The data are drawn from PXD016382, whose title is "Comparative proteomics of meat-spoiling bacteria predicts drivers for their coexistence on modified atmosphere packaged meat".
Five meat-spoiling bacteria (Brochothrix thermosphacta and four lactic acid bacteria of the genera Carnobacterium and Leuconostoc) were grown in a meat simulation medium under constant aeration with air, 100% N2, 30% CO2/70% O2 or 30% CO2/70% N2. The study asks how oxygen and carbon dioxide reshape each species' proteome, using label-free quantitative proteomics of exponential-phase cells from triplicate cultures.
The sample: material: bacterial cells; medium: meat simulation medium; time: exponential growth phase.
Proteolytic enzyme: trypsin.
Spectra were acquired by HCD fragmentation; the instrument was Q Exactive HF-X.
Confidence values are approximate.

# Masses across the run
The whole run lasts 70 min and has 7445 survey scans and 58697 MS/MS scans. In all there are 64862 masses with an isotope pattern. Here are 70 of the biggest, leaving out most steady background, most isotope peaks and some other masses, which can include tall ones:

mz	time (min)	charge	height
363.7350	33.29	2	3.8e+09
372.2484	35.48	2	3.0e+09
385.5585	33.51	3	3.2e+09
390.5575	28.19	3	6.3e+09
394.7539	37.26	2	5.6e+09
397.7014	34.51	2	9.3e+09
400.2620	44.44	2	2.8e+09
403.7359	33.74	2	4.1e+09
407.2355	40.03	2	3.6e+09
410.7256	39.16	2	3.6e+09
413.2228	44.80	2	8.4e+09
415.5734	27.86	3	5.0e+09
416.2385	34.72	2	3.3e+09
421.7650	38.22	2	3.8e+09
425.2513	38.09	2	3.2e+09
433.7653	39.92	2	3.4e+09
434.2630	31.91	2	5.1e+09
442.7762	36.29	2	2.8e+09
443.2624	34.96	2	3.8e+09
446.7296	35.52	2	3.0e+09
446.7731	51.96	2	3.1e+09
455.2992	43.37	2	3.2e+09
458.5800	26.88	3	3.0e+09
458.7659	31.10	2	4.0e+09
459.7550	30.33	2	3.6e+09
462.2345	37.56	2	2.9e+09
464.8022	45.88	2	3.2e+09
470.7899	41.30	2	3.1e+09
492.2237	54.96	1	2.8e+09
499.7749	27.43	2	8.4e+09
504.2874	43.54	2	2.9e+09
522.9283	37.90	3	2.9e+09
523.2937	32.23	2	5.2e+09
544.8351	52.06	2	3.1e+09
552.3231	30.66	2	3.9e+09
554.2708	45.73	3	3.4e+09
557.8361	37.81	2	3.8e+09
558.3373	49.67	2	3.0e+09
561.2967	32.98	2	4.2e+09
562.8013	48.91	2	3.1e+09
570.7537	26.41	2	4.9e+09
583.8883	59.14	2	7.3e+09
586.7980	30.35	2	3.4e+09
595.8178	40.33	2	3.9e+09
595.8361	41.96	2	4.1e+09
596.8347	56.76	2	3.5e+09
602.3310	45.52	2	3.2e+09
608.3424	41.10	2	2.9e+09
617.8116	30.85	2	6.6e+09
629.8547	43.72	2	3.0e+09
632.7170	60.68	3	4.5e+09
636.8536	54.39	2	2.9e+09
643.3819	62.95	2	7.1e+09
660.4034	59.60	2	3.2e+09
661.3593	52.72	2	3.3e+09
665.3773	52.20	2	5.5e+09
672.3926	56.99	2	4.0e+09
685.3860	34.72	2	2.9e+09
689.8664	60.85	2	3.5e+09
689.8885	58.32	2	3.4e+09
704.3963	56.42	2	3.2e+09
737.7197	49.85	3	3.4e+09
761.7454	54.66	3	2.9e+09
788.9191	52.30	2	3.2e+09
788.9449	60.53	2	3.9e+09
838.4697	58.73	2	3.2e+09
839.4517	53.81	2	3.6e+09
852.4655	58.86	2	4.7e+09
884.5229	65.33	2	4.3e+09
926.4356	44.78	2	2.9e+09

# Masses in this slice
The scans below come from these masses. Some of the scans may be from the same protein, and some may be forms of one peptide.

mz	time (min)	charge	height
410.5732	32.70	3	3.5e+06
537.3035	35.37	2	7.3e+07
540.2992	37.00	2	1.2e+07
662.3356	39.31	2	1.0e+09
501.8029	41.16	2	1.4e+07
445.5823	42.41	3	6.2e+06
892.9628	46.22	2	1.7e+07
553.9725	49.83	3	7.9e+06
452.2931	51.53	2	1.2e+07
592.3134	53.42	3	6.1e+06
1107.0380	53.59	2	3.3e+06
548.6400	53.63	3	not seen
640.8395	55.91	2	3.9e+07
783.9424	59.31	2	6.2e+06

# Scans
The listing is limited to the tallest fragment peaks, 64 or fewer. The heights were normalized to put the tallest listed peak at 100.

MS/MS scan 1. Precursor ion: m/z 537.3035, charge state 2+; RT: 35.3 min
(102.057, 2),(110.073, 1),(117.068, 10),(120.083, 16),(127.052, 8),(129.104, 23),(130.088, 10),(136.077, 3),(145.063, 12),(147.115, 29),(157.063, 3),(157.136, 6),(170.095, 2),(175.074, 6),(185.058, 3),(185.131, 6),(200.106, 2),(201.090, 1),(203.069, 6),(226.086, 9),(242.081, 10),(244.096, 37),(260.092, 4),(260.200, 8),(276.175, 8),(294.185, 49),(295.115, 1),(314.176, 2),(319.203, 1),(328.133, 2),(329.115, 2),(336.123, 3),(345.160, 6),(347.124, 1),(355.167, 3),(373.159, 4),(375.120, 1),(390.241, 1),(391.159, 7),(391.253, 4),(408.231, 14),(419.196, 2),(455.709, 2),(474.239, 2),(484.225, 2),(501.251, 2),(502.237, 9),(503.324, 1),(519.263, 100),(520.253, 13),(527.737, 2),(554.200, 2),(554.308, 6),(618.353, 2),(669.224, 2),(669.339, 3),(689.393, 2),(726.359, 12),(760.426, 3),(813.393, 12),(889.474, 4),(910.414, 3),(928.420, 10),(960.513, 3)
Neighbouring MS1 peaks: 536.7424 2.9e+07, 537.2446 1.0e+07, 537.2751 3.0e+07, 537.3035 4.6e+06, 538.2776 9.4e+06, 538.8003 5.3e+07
Interpretation: LAEAADLATAK (prob. 0.90)
Protein: tRNA-specific 2-thiouridylase MnmA (mnmA, A0A1D2KJ03)
Assigned peaks: 102.057 (immonium E), 129.104 (y1-H2O+), 130.088 (y1-NH3+), 147.115 (y1+), 157.136 (a2+), 185.131 (b2+), 314.176 (b3+), 319.203 (y3+), 390.241 (y4+), 503.324 (y5+), 618.353 (y6+), 689.393 (y7+), 760.426 (y8+), 889.474 (y9+), 960.513 (y10+)
Probable second peptide in the scan: GSDSGDYMLK, 2+, precursor 536.74. Ions: 145.063 (b2+), 260.092 (b3+), 260.200 (y2+), 347.124 (b4+), 554.308 (y4+), 669.339 (y5+), 726.359 (y6+), 813.393 (y7+), 928.420 (y8+)

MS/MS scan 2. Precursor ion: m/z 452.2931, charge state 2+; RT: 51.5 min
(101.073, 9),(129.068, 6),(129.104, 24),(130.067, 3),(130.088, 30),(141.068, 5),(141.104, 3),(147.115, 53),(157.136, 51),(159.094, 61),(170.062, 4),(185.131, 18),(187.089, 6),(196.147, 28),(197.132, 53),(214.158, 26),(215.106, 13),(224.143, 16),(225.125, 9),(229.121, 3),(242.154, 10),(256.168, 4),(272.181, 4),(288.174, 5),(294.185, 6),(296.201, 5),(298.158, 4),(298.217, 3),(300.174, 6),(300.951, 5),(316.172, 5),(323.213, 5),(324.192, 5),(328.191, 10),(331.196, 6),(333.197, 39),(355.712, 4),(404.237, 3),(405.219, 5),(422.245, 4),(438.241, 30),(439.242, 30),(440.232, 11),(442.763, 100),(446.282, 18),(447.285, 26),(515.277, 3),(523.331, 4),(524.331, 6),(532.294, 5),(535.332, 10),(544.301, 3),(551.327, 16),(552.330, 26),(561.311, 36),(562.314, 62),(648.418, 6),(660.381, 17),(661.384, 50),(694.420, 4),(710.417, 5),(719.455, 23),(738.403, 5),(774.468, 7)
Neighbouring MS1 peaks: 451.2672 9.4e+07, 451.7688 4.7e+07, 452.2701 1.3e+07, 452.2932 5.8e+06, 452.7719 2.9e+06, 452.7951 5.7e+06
Interpretation: AIAIIQFK (prob. 0.99)
Protein: Fructose-1,6-bisphosphatase class 3 (fbp, A0A1D2LZ08)
Assigned peaks: 101.073 (immonium Q), 129.104 (y1-H2O+), 130.088 (y1-NH3+), 147.115 (y1+), 157.136 (a2+), 185.131 (b2+), 256.168 (b3+), 294.185 (y2+), 404.237 (y3-H2O+), 405.219 (y3-NH3+), 422.245 (y3+), 535.332 (y4+), 648.418 (y5+), 719.455 (y6+)

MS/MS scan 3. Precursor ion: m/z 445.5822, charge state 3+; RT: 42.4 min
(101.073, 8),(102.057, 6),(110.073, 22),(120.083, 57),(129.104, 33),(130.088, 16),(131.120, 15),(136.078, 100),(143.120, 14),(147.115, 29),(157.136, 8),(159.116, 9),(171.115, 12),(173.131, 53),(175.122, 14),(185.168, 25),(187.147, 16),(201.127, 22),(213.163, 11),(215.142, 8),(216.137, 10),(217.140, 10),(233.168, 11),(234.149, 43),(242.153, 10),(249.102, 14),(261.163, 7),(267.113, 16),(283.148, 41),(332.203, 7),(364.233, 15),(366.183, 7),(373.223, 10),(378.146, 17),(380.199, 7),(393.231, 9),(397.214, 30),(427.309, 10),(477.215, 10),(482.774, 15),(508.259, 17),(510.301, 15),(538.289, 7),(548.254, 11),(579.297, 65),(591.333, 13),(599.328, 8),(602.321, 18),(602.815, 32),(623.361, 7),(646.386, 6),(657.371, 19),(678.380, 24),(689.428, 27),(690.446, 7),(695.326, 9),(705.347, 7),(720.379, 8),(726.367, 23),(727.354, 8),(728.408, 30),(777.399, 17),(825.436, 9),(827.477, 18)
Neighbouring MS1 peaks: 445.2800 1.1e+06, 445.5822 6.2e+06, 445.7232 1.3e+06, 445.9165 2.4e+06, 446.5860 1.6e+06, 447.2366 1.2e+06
Interpretation: LQEHVAFLYSK (prob. 0.99)
Protein: Fructose-1,6-bisphosphatase class 3 (fbp, A0A1D2LZ08)
Assigned peaks: 101.073 (immonium Q), 102.057 (immonium E), 110.073 (immonium H), 120.083 (immonium F), 129.104 (y1-H2O+), 130.088 (y1-NH3+), 136.078 (immonium Y), 143.120 (internal VA-CO), 147.115 (y1+), 171.115 (internal VA), 216.137 (y2-H2O+), 233.168 (internal FL-CO), 234.149 (y2+), 242.153 (b2+), 249.102 (internal EH-H2O), 261.163 (internal FL), 267.113 (internal EH), 332.203 (internal AFL), 366.183 (internal EHV), 397.214 (y3+), 482.774 (y8++), 508.259 (b4+), 510.301 (y4+), 538.289 (y9-H2O++), 602.321 (y10-H2O++), 602.815 (y10-NH3++), 657.371 (y5+), 728.408 (y6+), 825.436 (b7+), 827.477 (y7+)

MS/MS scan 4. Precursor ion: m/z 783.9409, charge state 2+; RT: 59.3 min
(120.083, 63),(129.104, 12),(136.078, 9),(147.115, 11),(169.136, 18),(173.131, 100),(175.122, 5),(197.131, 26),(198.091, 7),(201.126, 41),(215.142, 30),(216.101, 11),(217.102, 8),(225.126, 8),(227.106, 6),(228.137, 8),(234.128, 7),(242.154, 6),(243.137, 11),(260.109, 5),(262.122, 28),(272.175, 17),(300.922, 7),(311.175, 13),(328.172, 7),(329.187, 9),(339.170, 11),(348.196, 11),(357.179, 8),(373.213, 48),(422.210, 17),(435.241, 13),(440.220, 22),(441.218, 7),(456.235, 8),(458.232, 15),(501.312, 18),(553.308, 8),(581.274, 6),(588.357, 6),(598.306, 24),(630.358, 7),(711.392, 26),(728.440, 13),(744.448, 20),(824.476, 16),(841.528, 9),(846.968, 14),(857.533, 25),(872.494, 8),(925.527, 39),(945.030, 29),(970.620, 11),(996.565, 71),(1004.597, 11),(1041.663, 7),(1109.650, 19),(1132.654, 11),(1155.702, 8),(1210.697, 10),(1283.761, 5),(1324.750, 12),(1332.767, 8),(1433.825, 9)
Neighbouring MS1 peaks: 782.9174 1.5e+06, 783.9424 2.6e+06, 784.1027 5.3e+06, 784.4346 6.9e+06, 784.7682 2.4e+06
Interpretation: EINTLATLIYYPR (prob. 0.99)
Protein: Fructose-1,6-bisphosphatase class 3 (fbp, A0A1D2LZ08)
Assigned peaks: 136.078 (immonium Y), 175.122 (y1+), 215.142 (a2+), 225.126 (b2-H2O+), 243.137 (b2+), 272.175 (y2+), 329.187 (a3+), 339.170 (b3-H2O+), 357.179 (b3+), 435.241 (y3+), 440.220 (b4-H2O+), 458.232 (b4+), 553.308 (b5-H2O+), 581.274 (y4-NH3+), 598.306 (y4+), 711.392 (y5+), 824.476 (y6+), 925.527 (y7+), 996.565 (y8+), 1109.650 (y9+), 1210.697 (y10+), 1324.750 (y11+)

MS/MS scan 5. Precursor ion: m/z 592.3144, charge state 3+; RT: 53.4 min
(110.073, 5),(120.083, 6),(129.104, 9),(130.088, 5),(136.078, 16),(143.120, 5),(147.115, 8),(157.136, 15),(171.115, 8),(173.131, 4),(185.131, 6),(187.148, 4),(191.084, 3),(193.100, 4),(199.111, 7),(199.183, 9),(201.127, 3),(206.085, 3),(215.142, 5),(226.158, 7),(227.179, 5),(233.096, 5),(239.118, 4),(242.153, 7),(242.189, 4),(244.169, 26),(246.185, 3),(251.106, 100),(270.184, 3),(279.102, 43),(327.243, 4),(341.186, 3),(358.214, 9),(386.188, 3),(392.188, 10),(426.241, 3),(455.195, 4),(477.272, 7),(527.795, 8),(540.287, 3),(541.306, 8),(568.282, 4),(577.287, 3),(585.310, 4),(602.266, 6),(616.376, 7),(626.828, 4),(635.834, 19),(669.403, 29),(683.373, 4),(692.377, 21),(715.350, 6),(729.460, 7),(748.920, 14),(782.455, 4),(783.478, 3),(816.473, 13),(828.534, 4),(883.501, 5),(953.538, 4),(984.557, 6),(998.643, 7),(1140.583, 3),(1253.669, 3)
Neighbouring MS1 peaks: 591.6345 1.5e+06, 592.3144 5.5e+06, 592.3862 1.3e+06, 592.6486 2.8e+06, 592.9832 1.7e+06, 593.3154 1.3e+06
Interpretation: DYLLTDTHFPTINPK (prob. 0.99)
Protein: Fructose-1,6-bisphosphatase class 3 (fbp, A0A1D2LZ08)
Assigned peaks: 110.073 (immonium H), 120.083 (immonium F), 129.104 (y1-H2O+), 130.088 (y1-NH3+), 136.078 (immonium Y), 147.115 (y1+), 171.115 (internal PT-CO), 187.148 (internal LT-CO), 199.111 (internal PT), 199.183 (internal LL-CO), 215.142 (internal LT), 226.158 (y2-H2O+), 227.179 (internal LL), 239.118 (internal TH), 244.169 (y2+), 251.106 (a2+), 279.102 (b2+), 341.186 (y3-NH3+), 358.214 (y3+), 386.188 (internal THF), 392.188 (b3+), 426.241 (internal PTIN), 455.195 (internal TDTH), 477.272 (y8++), 527.795 (y9++), 585.310 (y10++), 626.828 (y11-H2O++), 635.834 (y11++), 669.403 (y6+), 683.373 (y12-H2O++), 692.377 (y12++), 748.920 (y13++), 816.473 (y7+), 953.538 (y8+)

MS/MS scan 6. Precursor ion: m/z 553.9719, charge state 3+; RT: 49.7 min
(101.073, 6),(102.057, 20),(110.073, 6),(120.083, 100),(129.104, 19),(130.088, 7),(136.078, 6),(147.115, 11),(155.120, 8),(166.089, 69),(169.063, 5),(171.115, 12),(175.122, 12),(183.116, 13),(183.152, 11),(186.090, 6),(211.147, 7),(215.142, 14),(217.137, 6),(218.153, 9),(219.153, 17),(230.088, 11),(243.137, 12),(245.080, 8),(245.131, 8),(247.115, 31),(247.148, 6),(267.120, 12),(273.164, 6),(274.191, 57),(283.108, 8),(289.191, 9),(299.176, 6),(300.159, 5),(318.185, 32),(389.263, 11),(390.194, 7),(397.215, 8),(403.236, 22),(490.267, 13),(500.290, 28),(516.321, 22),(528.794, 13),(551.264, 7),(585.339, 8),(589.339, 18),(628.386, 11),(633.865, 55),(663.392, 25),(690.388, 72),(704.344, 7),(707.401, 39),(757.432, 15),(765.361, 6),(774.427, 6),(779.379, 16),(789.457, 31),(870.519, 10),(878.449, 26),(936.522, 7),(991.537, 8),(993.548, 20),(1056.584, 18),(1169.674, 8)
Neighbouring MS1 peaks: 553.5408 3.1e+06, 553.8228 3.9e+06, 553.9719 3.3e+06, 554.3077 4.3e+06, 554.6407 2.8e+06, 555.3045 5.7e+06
Interpretation: VM(ox)FPLGEIEKPEVR (prob. 0.99)
Protein: tRNA-specific 2-thiouridylase MnmA (mnmA, A0A1D2KJ03)
Assigned peaks: 102.057 (immonium E), 120.083 (immonium F), 175.122 (y1+), 183.116 (b2-CH4SO+), 247.115 (b2+), 274.191 (y2+), 397.215 (internal PLGE), 403.236 (y3+), 500.290 (y4+), 528.794 (y9++), 585.339 (y10++), 628.386 (y5+), 633.865 (y11++), 707.401 (y12++), 757.432 (y6+), 870.519 (y7+), 1056.584 (y9+), 1169.674 (y10+)
Probable second peptide in the scan: LGEHNIDVLEGNEQFINAAK, 4+, precursor 553.54. Ions: 147.115 (y1+), 171.115 (b2+), 218.153 (y2+), 289.191 (y3+), 300.159 (b3+), 516.321 (y5+), 551.264 (b5+), 663.392 (y6+), 779.379 (b7+), 878.449 (b8+), 991.537 (b9+)

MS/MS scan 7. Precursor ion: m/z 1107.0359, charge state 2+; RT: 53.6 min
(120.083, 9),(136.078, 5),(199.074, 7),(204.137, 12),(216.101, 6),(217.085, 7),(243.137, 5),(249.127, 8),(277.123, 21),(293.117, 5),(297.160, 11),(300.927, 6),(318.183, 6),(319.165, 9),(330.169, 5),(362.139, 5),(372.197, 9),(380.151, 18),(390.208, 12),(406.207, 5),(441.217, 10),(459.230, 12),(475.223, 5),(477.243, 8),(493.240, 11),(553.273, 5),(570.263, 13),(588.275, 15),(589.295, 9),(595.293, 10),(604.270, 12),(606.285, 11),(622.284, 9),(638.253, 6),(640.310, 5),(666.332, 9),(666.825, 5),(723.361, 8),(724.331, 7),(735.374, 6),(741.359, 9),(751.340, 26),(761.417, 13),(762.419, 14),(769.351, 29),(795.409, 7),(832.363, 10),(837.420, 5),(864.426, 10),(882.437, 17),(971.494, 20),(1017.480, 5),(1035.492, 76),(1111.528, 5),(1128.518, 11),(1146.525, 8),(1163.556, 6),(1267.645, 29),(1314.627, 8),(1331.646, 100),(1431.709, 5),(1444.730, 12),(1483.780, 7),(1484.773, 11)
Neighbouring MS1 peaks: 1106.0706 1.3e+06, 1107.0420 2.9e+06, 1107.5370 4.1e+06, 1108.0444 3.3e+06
Interpretation: EFLSEYLPAQPGNM(ox)STLDGK (prob. 0.90)
Protein: tRNA-specific 2-thiouridylase MnmA (mnmA, A0A1D2KJ03)
Assigned peaks: 120.083 (immonium F), 136.078 (immonium Y), 199.074 (internal SE-H2O), 204.137 (y2+), 217.085 (internal SE), 249.127 (a2+), 277.123 (b2+), 293.117 (internal EY), 297.160 (internal PAQ), 319.165 (y3+), 330.169 (internal LSE), 362.139 (internal SEY-H2O), 372.197 (b3-H2O+), 380.151 (internal SEY), 390.208 (b3+), 459.230 (b4-H2O+), 477.243 (b4+), 493.240 (internal LSEY), 588.275 (b5-H2O+), 606.285 (b5+), 666.332 (y13++), 741.359 (a6+), 751.340 (b6-H2O+), 769.351 (b6+), 864.426 (b7-H2O+), 882.437 (b7+), 971.494 (y10-CH4SO+), 1017.480 (y10-H2O+), 1035.492 (y10+), 1146.525 (y11-NH3+), 1163.556 (y11+), 1267.645 (y13-CH4SO+), 1314.627 (y13-NH3+), 1331.646 (y13+), 1444.730 (y14+)

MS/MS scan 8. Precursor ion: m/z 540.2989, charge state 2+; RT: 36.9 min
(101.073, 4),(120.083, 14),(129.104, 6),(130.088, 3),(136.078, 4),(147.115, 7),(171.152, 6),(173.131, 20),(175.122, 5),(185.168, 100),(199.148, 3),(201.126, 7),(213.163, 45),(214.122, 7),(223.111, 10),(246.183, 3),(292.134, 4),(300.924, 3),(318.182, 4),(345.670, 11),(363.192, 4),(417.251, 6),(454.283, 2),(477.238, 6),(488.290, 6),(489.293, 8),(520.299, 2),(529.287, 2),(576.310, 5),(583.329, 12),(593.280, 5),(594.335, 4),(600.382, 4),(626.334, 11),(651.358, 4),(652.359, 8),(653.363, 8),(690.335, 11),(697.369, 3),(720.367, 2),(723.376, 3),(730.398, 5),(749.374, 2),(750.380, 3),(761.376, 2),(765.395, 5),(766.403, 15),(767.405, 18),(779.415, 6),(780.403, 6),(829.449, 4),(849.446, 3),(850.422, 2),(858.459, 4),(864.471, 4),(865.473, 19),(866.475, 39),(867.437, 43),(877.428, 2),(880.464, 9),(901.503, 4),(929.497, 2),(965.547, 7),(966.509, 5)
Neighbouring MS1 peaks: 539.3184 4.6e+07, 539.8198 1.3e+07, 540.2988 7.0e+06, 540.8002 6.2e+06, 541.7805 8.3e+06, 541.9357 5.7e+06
Interpretation: LVSGFVNSEK (prob. 0.99)
Protein: Fructose-1,6-bisphosphatase class 3 (fbp, A0A1D2LZ08)
Assigned peaks: 120.083 (immonium F), 129.104 (y1-H2O+), 130.088 (y1-NH3+), 147.115 (y1+), 185.168 (a2+), 213.163 (b2+), 292.134 (internal SGF), 363.192 (y3+), 477.238 (y4+), 576.310 (y5+), 723.376 (y6+), 780.403 (y7+), 850.422 (y8-NH3+), 867.437 (y8+), 966.509 (y9+)
Probable second peptide in the scan: TRPVEFQAPGVM(ox)DR, 3+, precursor 540.28. Ions: 175.122 (y1+), 454.283 (b4+), 583.329 (b5+), 593.280 (y5+), 690.335 (y6+), 730.398 (b6+), 761.376 (y7+), 858.459 (b7+), 929.497 (b8+)

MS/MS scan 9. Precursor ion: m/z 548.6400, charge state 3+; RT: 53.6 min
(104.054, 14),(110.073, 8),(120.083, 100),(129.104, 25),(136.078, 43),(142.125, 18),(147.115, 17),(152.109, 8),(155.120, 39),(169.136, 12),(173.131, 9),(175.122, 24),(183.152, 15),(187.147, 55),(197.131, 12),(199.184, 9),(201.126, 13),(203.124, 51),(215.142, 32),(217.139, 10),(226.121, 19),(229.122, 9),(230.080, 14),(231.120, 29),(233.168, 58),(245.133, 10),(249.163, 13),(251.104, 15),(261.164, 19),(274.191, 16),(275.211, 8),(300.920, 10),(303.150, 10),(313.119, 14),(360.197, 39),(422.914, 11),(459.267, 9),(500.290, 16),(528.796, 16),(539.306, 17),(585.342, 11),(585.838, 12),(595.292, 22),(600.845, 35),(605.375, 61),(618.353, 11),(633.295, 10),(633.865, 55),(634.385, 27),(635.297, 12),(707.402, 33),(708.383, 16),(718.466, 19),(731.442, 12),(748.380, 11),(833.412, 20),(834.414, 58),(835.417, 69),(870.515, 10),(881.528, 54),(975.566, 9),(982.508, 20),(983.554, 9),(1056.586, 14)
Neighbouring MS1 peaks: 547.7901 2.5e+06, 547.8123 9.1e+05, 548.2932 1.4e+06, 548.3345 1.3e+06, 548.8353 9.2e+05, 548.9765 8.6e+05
Relative to scan 6, this peptide measures about 16.00 Da lighter. Shared peaks include scan 6's y2+, y4+, y7+, y9+, y9++, y10++, y11++ and y12++. Moved by the same mass: scan 6's b2+ to 231.120.
Interpretation: VMFPLGEIEKPEVR (prob. 0.99)
Protein: tRNA-specific 2-thiouridylase MnmA (mnmA, A0A1D2KJ03)
Assigned peaks: 104.054 (immonium M), 120.083 (immonium F), 175.122 (y1+), 203.124 (a2+), 231.120 (b2+), 274.191 (y2+), 422.914 (y11+++), 500.290 (y4+), 528.796 (y9++), 585.342 (y10++), 585.838 (y10++ 13C), 633.865 (y11++), 707.402 (y12++), 870.515 (y7+), 1056.586 (y9+)

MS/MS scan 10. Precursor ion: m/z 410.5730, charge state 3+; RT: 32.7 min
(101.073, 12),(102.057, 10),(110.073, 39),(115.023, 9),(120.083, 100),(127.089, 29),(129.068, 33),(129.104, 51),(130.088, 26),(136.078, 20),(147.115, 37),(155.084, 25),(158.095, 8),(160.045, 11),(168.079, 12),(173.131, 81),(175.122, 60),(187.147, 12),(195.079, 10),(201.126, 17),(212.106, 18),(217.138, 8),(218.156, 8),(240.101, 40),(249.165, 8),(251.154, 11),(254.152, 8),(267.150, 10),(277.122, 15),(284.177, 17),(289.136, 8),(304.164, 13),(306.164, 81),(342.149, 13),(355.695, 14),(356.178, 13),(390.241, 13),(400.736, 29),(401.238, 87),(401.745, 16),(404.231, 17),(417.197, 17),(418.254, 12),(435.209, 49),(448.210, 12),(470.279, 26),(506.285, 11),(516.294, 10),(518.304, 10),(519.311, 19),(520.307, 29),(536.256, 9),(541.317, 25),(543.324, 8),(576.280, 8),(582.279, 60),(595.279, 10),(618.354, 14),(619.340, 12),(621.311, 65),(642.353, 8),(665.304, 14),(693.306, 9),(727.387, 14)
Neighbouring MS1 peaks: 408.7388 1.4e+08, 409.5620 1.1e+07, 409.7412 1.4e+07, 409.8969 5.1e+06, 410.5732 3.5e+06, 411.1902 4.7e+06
Against scan 1, the neutral mass is about 156.10 Da heavier. Shared peaks include that scan's y1+, y4+ and y6+. Moved by the same mass: that scan's b3+ to 470.279 (b4+ here).
Interpretation: RLAEAADLATAK (prob. 0.90)
Protein: tRNA-specific 2-thiouridylase MnmA (mnmA, A0A1D2KJ03)
Assigned peaks: 102.057 (immonium E), 127.089 (b2-NH3++), 129.104 (y1-H2O+), 130.088 (y1-NH3+), 147.115 (y1+), 201.126 (y2-NH3+), 218.156 (y2+), 390.241 (y4+), 470.279 (b4+), 541.317 (b5+), 618.354 (y6+), 727.387 (b7+)

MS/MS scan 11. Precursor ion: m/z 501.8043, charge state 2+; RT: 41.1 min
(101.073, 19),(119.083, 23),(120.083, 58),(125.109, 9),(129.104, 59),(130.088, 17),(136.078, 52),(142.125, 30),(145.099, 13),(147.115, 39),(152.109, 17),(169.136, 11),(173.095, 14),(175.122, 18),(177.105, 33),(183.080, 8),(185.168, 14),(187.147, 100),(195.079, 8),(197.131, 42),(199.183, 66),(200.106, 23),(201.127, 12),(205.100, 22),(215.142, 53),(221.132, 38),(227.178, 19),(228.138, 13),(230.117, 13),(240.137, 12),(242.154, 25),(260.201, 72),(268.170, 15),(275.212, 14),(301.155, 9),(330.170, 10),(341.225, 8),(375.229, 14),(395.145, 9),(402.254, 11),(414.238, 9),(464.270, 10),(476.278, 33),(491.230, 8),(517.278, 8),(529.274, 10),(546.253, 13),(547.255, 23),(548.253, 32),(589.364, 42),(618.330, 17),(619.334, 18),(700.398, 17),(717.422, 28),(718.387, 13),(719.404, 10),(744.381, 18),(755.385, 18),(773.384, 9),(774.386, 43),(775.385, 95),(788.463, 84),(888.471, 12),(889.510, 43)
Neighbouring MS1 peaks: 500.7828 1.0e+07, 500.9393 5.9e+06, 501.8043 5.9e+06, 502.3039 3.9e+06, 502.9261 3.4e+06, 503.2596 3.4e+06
Interpretation: LTAQITDLK (prob. 0.99)
Protein: Fructose-1,6-bisphosphatase class 3 (fbp, A0A1D2LZ08)
Assigned peaks: 101.073 (immonium Q), 129.104 (y1-H2O+), 130.088 (y1-NH3+), 147.115 (y1+), 187.147 (a2+), 197.131 (b2-H2O+), 215.142 (b2+), 260.201 (y2+), 268.170 (b3-H2O+), 301.155 (internal TAQ), 330.170 (internal ITD), 375.229 (y3+), 414.238 (b4+), 476.278 (y4+), 589.364 (y5+), 700.398 (y6-NH3+), 717.422 (y6+), 788.463 (y7+), 889.510 (y8+)

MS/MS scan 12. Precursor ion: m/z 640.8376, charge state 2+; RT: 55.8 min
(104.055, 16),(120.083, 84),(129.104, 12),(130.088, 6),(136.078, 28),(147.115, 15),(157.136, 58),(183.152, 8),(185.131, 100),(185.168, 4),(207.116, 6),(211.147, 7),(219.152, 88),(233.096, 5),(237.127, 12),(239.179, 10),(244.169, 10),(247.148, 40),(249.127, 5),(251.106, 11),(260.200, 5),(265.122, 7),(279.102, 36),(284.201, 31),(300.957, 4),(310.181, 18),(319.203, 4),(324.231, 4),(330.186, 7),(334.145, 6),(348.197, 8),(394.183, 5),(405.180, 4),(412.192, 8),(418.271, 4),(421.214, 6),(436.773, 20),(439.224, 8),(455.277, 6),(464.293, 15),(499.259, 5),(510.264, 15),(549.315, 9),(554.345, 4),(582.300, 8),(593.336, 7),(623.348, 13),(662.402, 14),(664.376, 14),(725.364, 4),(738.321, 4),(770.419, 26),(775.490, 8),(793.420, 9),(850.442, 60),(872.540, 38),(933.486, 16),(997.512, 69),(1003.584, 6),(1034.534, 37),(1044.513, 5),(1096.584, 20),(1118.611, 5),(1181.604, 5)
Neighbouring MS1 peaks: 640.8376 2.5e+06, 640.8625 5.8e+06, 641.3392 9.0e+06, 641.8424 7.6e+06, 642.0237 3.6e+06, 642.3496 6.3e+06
Interpretation: VFTYFLAEYK (prob. 0.90)
Protein: tRNA-specific 2-thiouridylase MnmA (mnmA, A0A1D2KJ03)
Assigned peaks: 120.083 (immonium F), 129.104 (y1-H2O+), 130.088 (y1-NH3+), 136.078 (immonium Y), 147.115 (y1+), 219.152 (a2+), 247.148 (b2+), 310.181 (y2+), 330.186 (b3-H2O+), 348.197 (b3+), 394.183 (internal FTY-H2O), 412.192 (internal FTY), 421.214 (y3-H2O+), 439.224 (y3+), 510.264 (y4+), 582.300 (y9-H2O++), 623.348 (y5+), 770.419 (y6+), 933.486 (y7+), 1034.534 (y8+), 1181.604 (y9+)
Probable second peptide in the scan: YDMPIIMVTAK, 2+, precursor 641.34. Ions: 279.102 (b2+), 319.203 (y3+), 418.271 (y4+), 549.315 (y5+), 662.402 (y6+), 775.490 (y7+), 872.540 (y8+), 1003.584 (y9+), 1118.611 (y10+)

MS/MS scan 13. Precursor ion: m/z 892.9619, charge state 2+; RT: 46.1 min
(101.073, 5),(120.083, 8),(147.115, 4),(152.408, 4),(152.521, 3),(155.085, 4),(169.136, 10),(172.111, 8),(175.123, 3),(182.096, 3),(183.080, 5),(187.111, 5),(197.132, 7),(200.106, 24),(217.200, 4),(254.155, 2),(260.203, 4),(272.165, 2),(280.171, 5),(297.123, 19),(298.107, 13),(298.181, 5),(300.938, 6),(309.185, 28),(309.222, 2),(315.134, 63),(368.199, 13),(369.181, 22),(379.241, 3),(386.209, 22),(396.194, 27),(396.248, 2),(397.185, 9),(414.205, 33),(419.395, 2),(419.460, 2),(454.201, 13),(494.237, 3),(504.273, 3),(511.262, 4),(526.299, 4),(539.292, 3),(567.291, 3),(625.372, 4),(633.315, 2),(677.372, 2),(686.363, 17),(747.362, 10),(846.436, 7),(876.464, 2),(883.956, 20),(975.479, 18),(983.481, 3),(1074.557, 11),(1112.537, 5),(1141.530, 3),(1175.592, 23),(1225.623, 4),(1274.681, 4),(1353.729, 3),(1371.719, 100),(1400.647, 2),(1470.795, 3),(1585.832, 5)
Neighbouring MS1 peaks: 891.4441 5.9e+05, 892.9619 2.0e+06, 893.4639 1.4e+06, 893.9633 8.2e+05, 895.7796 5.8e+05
Interpretation: QADVPVTVEVNEDEIK (prob. 0.99)
Protein: tRNA-specific 2-thiouridylase MnmA (mnmA, A0A1D2KJ03)
Assigned peaks: 101.073 (a1+), 147.115 (y1+), 169.136 (internal VP-CO), 172.111 (a2+), 182.096 (b2-H2O+), 183.080 (b2-NH3+), 197.132 (internal VP), 200.106 (b2+), 260.203 (y2+), 280.171 (internal PVT-H2O), 297.123 (b3-H2O+), 298.107 (b3-NH3+), 298.181 (internal PVT), 315.134 (b3+), 386.209 (a4+), 396.194 (b4-H2O+), 414.205 (b4+), 494.237 (b5-NH3+), 504.273 (y4+), 511.262 (b5+), 526.299 (internal PVTVE), 633.315 (y5+), 686.363 (y12++), 747.362 (y6+), 846.436 (y7+), 883.956 (p-H2O++), 975.479 (y8+), 1074.557 (y9+), 1175.592 (y10+), 1371.719 (y12+), 1470.795 (y13+), 1585.832 (y14+)

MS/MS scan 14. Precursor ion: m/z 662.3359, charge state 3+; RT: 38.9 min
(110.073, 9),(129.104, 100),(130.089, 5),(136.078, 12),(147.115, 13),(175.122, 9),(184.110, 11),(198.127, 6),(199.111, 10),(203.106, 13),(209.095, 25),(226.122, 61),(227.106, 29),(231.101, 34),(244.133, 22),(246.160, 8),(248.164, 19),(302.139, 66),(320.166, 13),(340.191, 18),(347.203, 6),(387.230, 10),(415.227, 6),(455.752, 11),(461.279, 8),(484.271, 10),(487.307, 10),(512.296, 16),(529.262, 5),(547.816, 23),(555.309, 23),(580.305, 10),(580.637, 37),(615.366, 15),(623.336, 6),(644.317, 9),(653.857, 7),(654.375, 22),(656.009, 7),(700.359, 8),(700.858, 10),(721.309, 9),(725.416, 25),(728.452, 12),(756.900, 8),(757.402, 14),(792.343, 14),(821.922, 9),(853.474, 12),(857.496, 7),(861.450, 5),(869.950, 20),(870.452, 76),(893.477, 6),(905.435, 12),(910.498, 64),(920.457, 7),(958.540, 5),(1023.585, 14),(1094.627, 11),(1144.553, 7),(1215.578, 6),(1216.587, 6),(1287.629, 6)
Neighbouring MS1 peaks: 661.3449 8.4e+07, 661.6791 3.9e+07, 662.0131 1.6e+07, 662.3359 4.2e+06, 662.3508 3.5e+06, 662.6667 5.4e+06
Interpretation: TQEHAEETTTELQQIAR (prob. 0.90)
Protein: Fructose-1,6-bisphosphatase class 3 (fbp, A0A1D2LZ08)
Assigned peaks: 110.073 (immonium H), 175.122 (y1+), 246.160 (y2+), 487.307 (y4+), 615.366 (y5+), 728.452 (y6+), 857.496 (y7+), 958.540 (y8+)

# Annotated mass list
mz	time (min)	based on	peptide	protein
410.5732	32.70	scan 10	RLAEAADLATAK	mnmA
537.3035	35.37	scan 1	LAEAADLATAK	mnmA
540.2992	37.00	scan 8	LVSGFVNSEK	fbp
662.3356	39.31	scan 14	TQEHAEETTTELQQIAR	fbp
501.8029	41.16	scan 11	LTAQITDLK	fbp
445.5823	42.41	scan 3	LQEHVAFLYSK	fbp
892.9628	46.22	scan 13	QADVPVTVEVNEDEIK	mnmA
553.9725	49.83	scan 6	VM(ox)FPLGEIEKPEVR	mnmA
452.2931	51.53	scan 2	AIAIIQFK	fbp
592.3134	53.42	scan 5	DYLLTDTHFPTINPK	fbp
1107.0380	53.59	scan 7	EFLSEYLPAQPGNM(ox)STLDGK	mnmA
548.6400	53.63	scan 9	VMFPLGEIEKPEVR	mnmA
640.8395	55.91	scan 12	VFTYFLAEYK	mnmA
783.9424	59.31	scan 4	EINTLATLIYYPR	fbp

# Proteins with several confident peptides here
- Scans 1, 6, 7, 9, 10, 12 and 13: 6 peptides of tRNA-specific 2-thiouridylase MnmA (mnmA, A0A1D2KJ03). These scans cover residues 85-94, 169-194, 211-230 and 313-328 of its 372 residues.
- Scans 2, 3, 4, 5, 8, 11 and 14: 7 peptides of Fructose-1,6-bisphosphatase class 3 (fbp, A0A1D2LZ08). These scans cover residues 80-92, 290-306, 310-317, 353-367, 383-403 and 632-640 of its 656 residues.